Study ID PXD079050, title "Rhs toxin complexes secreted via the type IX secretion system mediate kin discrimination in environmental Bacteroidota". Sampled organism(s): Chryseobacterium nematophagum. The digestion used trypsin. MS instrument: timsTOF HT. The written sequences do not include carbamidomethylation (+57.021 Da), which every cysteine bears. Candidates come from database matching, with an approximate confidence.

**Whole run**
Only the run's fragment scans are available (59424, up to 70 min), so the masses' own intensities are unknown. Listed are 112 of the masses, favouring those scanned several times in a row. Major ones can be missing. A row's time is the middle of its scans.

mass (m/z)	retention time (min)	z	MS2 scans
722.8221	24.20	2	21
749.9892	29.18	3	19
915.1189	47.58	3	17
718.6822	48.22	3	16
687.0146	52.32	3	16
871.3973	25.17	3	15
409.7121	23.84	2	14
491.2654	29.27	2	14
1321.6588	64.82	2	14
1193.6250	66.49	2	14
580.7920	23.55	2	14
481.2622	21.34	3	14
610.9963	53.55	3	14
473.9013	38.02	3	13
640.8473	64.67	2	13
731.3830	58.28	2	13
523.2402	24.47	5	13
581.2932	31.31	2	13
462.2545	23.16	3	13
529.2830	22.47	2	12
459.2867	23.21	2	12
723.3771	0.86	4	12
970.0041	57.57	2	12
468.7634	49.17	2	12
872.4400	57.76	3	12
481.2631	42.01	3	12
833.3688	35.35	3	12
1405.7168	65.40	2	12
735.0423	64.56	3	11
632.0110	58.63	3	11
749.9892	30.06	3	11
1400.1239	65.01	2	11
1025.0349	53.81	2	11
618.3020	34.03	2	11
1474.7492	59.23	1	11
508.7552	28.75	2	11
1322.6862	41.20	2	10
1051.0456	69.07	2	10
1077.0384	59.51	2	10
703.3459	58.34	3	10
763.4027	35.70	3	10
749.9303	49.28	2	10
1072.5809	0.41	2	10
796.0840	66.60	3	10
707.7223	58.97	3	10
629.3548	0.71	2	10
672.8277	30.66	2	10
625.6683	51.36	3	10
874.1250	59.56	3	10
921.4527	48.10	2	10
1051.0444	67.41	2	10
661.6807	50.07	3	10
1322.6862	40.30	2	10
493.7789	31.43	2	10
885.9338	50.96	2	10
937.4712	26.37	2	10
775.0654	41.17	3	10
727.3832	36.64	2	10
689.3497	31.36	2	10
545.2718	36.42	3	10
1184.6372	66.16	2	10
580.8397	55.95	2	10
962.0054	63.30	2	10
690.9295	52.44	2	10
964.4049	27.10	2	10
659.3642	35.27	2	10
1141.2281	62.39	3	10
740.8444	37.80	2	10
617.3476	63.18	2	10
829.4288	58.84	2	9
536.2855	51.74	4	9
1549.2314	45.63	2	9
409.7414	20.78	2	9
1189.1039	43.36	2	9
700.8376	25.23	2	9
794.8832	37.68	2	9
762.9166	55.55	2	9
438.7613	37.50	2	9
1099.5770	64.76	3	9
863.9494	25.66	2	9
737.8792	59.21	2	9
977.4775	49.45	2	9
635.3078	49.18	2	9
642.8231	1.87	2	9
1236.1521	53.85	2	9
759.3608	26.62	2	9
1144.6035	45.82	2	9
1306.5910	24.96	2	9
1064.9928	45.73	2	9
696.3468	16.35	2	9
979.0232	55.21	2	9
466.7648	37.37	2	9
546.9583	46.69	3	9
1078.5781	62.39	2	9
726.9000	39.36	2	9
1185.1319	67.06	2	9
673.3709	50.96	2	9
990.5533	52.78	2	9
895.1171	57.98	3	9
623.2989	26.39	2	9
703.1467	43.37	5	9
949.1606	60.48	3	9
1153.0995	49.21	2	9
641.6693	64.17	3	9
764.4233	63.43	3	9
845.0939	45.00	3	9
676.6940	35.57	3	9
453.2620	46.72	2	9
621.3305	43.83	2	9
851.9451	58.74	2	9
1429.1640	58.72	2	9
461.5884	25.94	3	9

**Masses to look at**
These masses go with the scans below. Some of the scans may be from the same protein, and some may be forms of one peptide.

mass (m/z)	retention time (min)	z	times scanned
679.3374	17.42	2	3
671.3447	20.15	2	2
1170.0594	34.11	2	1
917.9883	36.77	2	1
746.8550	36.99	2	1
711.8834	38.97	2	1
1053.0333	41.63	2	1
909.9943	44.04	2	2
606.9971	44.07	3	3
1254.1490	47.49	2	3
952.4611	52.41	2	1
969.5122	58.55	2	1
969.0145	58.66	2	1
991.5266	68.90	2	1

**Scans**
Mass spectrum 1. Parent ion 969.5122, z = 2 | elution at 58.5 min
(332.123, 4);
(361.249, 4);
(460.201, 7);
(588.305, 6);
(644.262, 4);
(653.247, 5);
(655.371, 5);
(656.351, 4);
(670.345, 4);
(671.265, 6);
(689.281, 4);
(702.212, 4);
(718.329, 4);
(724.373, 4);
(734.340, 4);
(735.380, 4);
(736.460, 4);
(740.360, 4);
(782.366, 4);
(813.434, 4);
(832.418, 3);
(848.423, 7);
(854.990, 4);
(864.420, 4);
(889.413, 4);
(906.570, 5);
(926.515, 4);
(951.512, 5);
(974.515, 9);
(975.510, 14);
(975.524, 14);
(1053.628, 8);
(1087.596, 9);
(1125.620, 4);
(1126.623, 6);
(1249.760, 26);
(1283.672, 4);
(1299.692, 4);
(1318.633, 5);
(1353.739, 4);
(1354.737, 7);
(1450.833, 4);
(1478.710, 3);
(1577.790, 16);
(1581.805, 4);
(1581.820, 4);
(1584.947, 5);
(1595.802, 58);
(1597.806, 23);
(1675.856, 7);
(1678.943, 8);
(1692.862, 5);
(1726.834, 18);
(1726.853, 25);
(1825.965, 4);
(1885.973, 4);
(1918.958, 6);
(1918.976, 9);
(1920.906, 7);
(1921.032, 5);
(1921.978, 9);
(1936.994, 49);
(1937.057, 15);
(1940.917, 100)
Top candidate: GSDVESNPVFLGYIVITK
Reliability: 90%
Peak labels: y3 = 361.249, b7-H2O = 671.265, b7 = 689.281, y6 = 736.460, y8 = 906.570, y9 = 1053.628, y11 = 1249.760, y13 = 1450.833, b14 = 1478.710, b15 = 1577.790, y15 = 1678.943
Likely interfering peptide: VIMPTEAM(ox)VLNTFESIK (2+), giving b8 = 889.413, y8 = 951.512, y14 = 1595.802, y15 = 1726.834

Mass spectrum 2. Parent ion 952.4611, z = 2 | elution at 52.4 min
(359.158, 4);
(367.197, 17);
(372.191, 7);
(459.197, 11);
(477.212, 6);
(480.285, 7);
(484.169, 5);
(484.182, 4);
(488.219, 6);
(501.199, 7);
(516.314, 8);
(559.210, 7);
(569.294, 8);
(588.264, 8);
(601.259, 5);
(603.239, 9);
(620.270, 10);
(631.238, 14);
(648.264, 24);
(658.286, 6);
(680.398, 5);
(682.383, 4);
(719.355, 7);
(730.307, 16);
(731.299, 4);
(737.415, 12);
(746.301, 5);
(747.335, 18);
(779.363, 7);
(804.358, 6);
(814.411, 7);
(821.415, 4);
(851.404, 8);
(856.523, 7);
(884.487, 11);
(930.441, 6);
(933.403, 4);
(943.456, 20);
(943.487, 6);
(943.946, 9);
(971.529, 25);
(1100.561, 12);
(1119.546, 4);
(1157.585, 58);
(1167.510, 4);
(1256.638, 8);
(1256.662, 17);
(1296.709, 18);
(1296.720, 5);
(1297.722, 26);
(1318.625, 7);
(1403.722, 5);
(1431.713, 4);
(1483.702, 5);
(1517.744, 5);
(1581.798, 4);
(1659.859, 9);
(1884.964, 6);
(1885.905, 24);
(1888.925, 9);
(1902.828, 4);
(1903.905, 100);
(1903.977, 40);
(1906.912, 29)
Top candidate: AEGENFVGESFGSIIGYK
Reliability: 99%
Peak labels: y3 = 367.197, y4 = 480.285, b5-NH3 = 484.169, b5 = 501.199, a6 = 620.270, b6-NH3 = 631.238, b6 = 648.264, y6 = 680.398, b7-NH3 = 730.307, y7 = 737.415, b7 = 747.335, b8 = 804.358, y8 = 884.487, b9 = 933.403, prec-H2O++ = 943.456, prec-NH3++ = 943.946, y9 = 971.529, y10 = 1100.561, y11 = 1157.585, b11 = 1167.510, y12 = 1256.662, y13 = 1403.722, y14 = 1517.744, prec = 1903.905

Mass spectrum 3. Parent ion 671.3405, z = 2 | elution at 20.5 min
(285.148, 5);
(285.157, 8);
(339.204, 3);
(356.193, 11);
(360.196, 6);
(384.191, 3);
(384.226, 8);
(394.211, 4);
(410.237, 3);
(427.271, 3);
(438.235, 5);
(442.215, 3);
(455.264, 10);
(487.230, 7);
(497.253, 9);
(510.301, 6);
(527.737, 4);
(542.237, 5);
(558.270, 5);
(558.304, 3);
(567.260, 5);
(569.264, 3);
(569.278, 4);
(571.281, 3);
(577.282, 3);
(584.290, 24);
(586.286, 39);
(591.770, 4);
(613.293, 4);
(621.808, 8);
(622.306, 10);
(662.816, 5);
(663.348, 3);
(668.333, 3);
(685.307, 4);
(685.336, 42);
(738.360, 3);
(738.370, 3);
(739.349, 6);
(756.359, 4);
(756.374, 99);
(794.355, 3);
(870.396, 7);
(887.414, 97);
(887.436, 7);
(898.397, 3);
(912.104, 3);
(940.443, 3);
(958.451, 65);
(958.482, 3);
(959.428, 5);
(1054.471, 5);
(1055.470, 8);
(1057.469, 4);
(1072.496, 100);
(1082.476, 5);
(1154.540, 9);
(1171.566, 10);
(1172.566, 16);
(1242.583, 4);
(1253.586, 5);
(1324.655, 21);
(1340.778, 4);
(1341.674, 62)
Top candidate: VAVNAMATSHANR
Reliability: 99%
Peak labels: internal-AVN = 285.157, internal-AVNA = 356.193, y3 = 360.196, b4 = 384.226, b5-NH3 = 438.235, b5 = 455.264, y4 = 497.253, y5-NH3 = 567.260, b6-NH3 = 569.278, y11-H2O++ = 577.282, y5 = 584.290, y11++ = 586.286, y12-NH3++ = 613.293, y12++ = 621.808, y12++ isotope = 622.306, prec-NH3++ = 662.816, y6 = 685.336, y7-H2O = 738.360, y7-NH3 = 739.349, y7 = 756.374, y8-NH3 = 870.396, y8 = 887.414, y9-H2O = 940.443, y9 = 958.451, y10-H2O = 1054.471, y10-NH3 = 1055.470, y10 = 1072.496, y11-NH3 = 1154.540, y11 = 1171.566, prec = 1341.674

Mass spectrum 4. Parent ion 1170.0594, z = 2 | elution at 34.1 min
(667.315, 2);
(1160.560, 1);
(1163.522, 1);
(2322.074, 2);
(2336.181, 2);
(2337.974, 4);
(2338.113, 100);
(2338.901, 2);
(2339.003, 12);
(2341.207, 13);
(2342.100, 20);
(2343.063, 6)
Top candidate: NEGSKEVTNDASILVDSGGQYR
Reliability: 60%
Alternative assignments: something unlisted 40%
Peak labels: y6 = 667.315

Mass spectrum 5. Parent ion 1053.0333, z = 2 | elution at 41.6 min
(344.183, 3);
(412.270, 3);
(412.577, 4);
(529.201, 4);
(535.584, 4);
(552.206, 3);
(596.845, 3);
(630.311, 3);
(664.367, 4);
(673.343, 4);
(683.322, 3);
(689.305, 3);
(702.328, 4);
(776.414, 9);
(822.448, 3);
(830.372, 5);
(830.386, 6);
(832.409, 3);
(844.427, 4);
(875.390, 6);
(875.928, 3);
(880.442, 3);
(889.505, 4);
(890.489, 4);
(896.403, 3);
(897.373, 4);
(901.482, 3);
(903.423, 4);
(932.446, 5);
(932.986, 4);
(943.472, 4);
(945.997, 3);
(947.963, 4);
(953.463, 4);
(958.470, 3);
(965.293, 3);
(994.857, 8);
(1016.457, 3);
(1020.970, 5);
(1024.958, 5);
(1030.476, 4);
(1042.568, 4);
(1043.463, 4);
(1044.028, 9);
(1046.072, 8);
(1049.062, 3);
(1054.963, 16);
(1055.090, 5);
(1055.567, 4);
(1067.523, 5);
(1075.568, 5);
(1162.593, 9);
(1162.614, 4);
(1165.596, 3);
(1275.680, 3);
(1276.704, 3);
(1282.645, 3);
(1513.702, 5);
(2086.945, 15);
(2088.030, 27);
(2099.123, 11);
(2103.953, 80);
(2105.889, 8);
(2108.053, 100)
Top candidate: EILSEEEISWLNSYHKK
Reliability: 90%
Peak labels: y3 = 412.270, b6-H2O = 683.322, y6 = 776.414, b7 = 830.372, y7 = 889.505, b8 = 943.472, b9 = 1030.476, prec-H2O++ = 1044.028, y8 = 1075.568, y9 = 1162.593, y10 = 1275.680, b13-NH3 = 1513.702

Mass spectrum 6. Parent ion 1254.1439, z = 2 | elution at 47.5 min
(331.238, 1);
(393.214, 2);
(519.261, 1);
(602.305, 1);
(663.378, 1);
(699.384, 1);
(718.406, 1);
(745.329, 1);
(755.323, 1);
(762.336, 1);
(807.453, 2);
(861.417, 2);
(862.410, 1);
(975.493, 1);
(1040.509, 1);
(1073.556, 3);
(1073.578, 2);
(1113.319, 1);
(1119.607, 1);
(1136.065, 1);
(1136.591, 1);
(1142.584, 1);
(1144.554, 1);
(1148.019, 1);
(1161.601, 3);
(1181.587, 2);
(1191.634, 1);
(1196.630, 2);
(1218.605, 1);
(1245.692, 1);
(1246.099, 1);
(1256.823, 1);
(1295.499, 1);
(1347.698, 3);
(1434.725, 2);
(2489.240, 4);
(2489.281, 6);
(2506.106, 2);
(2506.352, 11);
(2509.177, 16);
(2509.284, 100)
Top candidate: EFKNENVLVSPNSNQSIFEALK
Reliability: 90%
Peak labels: y3 = 331.238, b4 = 519.261, b6-NH3 = 745.329, b6 = 762.336, y7 = 807.453, b7 = 861.417, b9 = 1073.556, y10 = 1136.591, b10-H2O = 1142.584, y12 = 1347.698, y13 = 1434.725

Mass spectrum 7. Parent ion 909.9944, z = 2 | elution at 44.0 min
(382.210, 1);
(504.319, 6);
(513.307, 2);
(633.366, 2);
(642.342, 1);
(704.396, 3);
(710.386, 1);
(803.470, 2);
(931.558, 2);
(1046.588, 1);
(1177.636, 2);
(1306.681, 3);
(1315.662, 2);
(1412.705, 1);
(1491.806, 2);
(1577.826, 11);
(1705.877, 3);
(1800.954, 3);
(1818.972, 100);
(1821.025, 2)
Top candidate: LQSAIEMDKVAEPFIK
Reliability: 99%
Peak labels: b4-H2O = 382.210, y4 = 504.319, b5 = 513.307, y5 = 633.366, b6 = 642.342, y6 = 704.396, y12++ = 710.386, y7 = 803.470, y8 = 931.558, y9 = 1046.588, y10 = 1177.636, y11 = 1306.681, b12 = 1315.662, b13 = 1412.705, y14 = 1577.826, y15 = 1705.877, prec = 1818.972

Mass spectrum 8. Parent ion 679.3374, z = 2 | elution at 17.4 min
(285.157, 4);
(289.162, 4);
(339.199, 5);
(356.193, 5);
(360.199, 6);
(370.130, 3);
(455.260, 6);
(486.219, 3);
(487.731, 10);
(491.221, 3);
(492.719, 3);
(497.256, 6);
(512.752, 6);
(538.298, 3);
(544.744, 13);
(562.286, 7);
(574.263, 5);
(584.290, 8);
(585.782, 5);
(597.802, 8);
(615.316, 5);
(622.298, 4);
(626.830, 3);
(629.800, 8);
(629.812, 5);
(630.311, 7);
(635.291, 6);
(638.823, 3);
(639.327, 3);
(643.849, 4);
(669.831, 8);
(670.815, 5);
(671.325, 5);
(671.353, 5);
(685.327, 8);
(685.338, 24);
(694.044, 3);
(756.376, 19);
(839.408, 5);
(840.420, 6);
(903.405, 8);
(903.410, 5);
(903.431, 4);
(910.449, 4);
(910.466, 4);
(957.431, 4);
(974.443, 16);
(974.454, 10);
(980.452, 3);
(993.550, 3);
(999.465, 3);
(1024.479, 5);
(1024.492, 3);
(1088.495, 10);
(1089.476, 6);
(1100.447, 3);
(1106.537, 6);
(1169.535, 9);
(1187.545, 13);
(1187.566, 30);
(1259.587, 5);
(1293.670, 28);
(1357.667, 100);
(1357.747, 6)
Against scan 3, this peptide measures about 15.99 Da heavier. Shared peaks include that scan's b5, y3, y4, y5, y6 and y7. Moved by the same mass, divided by the ion's charge: that scan's y8 to 903.410, y9 to 974.443, y10 to 1088.495, y11 to 1187.566, y12++ to 629.800.
Top candidate: VAVNAM(ox)ATSHANR
Reliability: 99%
Peak labels: internal-AVN = 285.157, y2 = 289.162, internal-AVNA = 356.193, y3 = 360.199, b5 = 455.260, y9++ = 487.731, b10-NH3++ = 491.221, y4 = 497.256, y10-CH4SO++ = 512.752, b6-CH4SO = 538.298, y10++ = 544.744, y5 = 584.290, y12-CH4SO++ = 597.802, y12++ = 629.800, prec-NH3++ = 670.815, y6 = 685.338, y7 = 756.376, y8-CH4SO = 839.408, y8 = 903.410, y9-CH4SO = 910.449, y9-NH3 = 957.431, y9 = 974.443, b10-H2O = 980.452, y10-CH4SO = 1024.492, y10 = 1088.495, y11-H2O = 1169.535, y11 = 1187.566, prec = 1357.667

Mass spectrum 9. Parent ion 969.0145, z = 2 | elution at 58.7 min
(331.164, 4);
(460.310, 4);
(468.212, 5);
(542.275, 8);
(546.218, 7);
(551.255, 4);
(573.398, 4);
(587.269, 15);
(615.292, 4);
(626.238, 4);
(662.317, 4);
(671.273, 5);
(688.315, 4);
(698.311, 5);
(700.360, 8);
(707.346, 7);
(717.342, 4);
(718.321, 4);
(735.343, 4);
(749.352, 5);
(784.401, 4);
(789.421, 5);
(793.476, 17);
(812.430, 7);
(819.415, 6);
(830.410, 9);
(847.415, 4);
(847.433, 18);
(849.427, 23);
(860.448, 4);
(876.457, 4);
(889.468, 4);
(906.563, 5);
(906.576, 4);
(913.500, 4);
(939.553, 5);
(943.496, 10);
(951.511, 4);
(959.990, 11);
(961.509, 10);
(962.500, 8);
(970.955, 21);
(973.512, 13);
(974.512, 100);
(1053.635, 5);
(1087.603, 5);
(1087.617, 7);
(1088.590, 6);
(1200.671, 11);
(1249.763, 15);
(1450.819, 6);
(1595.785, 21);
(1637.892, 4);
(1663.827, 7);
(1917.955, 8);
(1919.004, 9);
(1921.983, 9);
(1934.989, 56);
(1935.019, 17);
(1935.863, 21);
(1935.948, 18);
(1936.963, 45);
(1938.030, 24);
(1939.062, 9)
Top candidate: GSDVQSNPVFLGYIVITK
Reliability: 90%
Peak labels: y4 = 460.310, y5 = 573.398, b7-NH3 = 671.273, y7 = 793.476, y8 = 906.563, y9 = 1053.635, y11 = 1249.763, y13 = 1450.819

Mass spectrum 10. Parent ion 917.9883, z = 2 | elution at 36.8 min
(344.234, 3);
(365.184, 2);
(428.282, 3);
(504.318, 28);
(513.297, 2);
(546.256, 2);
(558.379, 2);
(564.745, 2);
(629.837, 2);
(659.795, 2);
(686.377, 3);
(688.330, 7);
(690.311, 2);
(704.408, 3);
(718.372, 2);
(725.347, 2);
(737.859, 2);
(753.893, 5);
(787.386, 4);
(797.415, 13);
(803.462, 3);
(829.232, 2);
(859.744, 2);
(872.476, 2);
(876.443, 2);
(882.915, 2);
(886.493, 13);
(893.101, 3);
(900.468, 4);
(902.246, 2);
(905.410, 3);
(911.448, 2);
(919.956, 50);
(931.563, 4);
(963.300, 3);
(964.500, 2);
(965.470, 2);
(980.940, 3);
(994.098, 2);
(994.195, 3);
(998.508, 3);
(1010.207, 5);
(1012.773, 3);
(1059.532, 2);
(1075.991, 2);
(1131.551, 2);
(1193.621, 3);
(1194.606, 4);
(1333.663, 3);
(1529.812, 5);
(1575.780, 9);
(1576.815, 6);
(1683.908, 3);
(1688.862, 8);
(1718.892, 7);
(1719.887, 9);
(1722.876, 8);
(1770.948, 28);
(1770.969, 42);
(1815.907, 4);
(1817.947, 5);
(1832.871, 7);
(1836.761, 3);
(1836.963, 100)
Against scan 7, the neutral mass is about 15.99 Da heavier. Shared peaks include that scan's b5, y4, y6, y7 and y8. Shifted by that mass, divided by the ion's charge: that scan's y10 to 1193.621, y12++ to 718.372.
Top candidate: LQSAIEM(ox)DKVAEPFIK
Reliability: 99%
Peak labels: y4 = 504.318, b5 = 513.297, y6-H2O = 686.377, y6 = 704.408, y12++ = 718.372, y13++ = 753.893, y14++ = 797.415, y7 = 803.462, y8 = 931.563, b10 = 1131.551, y10 = 1193.621, y14-CH4SO = 1529.812, b14 = 1575.780, y14-NH3 = 1576.815, b15 = 1688.862

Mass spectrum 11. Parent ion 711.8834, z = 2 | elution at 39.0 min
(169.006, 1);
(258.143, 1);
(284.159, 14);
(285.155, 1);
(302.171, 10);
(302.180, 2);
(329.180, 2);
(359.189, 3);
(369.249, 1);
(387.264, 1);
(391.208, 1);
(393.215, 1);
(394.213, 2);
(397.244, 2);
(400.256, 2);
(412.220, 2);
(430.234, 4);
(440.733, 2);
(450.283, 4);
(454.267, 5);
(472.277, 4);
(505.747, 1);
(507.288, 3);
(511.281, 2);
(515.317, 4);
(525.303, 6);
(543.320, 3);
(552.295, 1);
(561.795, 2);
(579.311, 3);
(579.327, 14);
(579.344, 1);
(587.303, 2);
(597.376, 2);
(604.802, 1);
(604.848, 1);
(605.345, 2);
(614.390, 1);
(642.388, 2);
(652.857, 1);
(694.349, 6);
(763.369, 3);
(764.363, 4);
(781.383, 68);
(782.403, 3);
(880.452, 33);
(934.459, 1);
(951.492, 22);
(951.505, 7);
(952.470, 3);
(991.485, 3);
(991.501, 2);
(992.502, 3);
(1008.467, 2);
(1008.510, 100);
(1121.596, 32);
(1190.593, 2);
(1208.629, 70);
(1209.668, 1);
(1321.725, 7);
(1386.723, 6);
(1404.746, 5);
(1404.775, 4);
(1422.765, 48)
Top candidate: TLSLGAVSDEFKR
Reliability: 99%
Peak labels: b3-H2O = 284.159, b3 = 302.171, internal-SLGA = 329.180, b4-H2O = 397.244, y7++ = 440.733, y3 = 450.283, b5-H2O = 454.267, b5 = 472.277, a6 = 515.317, b6-H2O = 525.303, b6 = 543.320, y10-H2O++ = 552.295, y4 = 579.327, a7 = 614.390, b7 = 642.388, y12-NH3++ = 652.857, y5 = 694.349, y6-H2O = 763.369, y6-NH3 = 764.363, y6 = 781.383, y7 = 880.452, y8-NH3 = 934.459, y8 = 951.492, y9-NH3 = 991.485, y9 = 1008.510, y10 = 1121.596, y11 = 1208.629, y12 = 1321.725, prec = 1422.765

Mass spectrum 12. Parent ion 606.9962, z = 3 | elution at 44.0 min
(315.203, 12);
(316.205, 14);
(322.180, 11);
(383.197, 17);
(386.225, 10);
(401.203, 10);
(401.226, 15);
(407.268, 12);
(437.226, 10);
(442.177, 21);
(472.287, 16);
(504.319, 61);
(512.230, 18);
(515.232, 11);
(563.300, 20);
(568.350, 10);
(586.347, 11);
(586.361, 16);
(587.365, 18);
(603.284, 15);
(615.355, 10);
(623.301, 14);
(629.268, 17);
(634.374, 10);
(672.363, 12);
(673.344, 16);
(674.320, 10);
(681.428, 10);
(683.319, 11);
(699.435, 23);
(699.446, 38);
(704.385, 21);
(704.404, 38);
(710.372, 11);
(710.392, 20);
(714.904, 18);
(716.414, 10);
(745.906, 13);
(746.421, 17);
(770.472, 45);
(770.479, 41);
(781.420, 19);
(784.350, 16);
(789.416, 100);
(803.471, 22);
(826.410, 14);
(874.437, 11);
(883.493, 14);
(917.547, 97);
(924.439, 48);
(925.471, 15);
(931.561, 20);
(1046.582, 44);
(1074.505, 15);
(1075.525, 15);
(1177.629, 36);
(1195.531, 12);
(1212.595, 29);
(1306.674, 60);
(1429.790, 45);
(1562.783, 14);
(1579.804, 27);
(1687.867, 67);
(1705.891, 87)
Same neutral mass as scan 7, in a different charge state and at about the same time. The peaks in common include scan 7's y6, y7, y8, y9, y10, y11, y12++ and y15.
Top candidate: LQSAIEMDKVAEPFIK
Reliability: 99%
Peak labels: b4-NH3 = 383.197, internal-SAIE = 401.203, y3 = 407.268, y4 = 504.319, y5-H2O = 615.355, y6 = 704.404, y12++ = 710.372, y13++ = 745.906, y14++ = 789.416, y7 = 803.471, y8 = 931.561, y9 = 1046.582, y10 = 1177.629, y11 = 1306.674, y15-H2O = 1687.867, y15 = 1705.891
Likely interfering peptide: YMFAIVATPAK (2+), giving y3 = 315.203, y6 = 586.361, y7 = 699.446, y8 = 770.479, y9 = 917.547

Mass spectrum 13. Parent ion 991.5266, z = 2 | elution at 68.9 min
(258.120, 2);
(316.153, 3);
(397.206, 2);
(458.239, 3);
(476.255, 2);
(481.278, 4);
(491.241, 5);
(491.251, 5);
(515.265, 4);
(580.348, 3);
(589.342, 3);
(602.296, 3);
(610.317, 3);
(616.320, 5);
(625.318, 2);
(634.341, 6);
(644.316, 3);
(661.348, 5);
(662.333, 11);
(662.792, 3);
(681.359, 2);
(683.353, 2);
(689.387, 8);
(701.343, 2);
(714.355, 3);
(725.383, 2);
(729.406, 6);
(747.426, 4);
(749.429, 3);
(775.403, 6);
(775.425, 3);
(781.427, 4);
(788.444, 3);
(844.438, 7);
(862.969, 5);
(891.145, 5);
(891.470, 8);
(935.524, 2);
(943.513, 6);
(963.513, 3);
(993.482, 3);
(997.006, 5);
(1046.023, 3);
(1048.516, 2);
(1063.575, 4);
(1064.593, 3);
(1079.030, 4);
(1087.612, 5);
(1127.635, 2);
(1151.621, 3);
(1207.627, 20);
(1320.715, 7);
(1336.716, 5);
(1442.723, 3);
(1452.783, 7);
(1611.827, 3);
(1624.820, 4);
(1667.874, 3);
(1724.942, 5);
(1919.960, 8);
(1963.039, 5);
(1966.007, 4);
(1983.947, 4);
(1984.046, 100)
Top candidate: AWLSGFLGSAGFVVVTQDK
Reliability: 99%
Peak labels: b2 = 258.120, b4 = 458.239, y4 = 491.241, b5 = 515.265, b6-H2O = 644.316, b6 = 662.333, y6 = 689.387, y14-H2O++ = 725.383, b7 = 775.403, y7 = 788.444, y17++ = 862.969, y8 = 935.524, y10 = 1063.575, y12 = 1207.627, y13 = 1320.715, y16 = 1611.827, y17 = 1724.942

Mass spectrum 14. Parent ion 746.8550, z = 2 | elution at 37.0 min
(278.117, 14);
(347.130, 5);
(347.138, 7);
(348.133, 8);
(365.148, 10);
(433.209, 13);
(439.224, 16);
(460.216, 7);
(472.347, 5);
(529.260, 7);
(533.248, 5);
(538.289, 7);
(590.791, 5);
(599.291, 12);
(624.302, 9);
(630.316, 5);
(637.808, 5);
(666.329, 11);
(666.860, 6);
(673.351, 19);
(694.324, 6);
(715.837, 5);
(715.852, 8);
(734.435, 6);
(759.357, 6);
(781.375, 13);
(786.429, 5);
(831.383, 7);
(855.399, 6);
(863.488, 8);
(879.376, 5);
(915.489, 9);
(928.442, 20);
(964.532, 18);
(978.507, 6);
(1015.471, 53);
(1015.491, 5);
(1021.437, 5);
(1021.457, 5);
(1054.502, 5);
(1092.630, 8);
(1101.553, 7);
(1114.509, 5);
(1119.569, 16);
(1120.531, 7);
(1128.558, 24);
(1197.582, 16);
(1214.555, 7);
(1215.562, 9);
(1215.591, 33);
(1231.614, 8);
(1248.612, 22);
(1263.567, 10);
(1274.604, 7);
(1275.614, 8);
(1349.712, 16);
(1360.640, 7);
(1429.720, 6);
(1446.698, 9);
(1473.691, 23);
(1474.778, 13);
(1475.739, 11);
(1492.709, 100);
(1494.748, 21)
Top candidate: YNSLSFNEVYEK
Reliability: 99%
Peak labels: b2 = 278.117, b3-H2O = 347.138, b3 = 365.148, y3 = 439.224, b4-H2O = 460.216, y4 = 538.289, y10-H2O++ = 599.291, b6-H2O = 694.324, y6 = 781.375, y7 = 928.442, y8 = 1015.471, b9 = 1054.502, y9 = 1128.558, y10-H2O = 1197.582, y10 = 1215.591, prec = 1492.709

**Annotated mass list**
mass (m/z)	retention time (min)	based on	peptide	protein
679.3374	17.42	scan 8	VAVNAM(ox)ATSHANR	Aminopeptidase P family protein (A0A3M7LA11)
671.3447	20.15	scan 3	VAVNAMATSHANR	Aminopeptidase P family protein (A0A3M7LA11)
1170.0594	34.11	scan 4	NEGSKEVTNDASILVDSGGQYR (uncertain)	Aminopeptidase P family protein (A0A3M7LA11), if the peptide is right
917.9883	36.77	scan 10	LQSAIEM(ox)DKVAEPFIK	pyrH
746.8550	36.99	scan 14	YNSLSFNEVYEK	pyrH
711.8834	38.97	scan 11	TLSLGAVSDEFKR	Aminopeptidase P family protein (A0A3M7LA11)
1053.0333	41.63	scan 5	EILSEEEISWLNSYHKK	Aminopeptidase P family protein (A0A3M7LA11)
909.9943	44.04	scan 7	LQSAIEMDKVAEPFIK	pyrH
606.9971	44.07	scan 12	LQSAIEMDKVAEPFIK	pyrH
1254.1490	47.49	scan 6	EFKNENVLVSPNSNQSIFEALK	Aminopeptidase P family protein (A0A3M7LA11)
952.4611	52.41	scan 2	AEGENFVGESFGSIIGYK	Aminopeptidase P family protein (A0A3M7LA11)
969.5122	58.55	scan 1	GSDVESNPVFLGYIVITK	Aminopeptidase P family protein (A0A3M7LA11)
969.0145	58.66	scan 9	GSDVQSNPVFLGYIVITK	a variant or close relative of Aminopeptidase P family protein (A0A3M7LA11)
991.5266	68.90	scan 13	AWLSGFLGSAGFVVVTQDK	Aminopeptidase P family protein (A0A3M7LA11)

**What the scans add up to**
- Scans 1, 2, 3, 5, 6, 8, 9, 11 and 13: 8 peptides of Aminopeptidase P family protein (D1632_08100, A0A3M7LA11) or of its close relatives. Scan 4 may belong here too.
- Scans 7, 10, 12 and 14: 2 peptides of Uridylate kinase (pyrH, A0A3M7TFI6). These scans cover residues 98-113 and 178-189 of its 235 residues.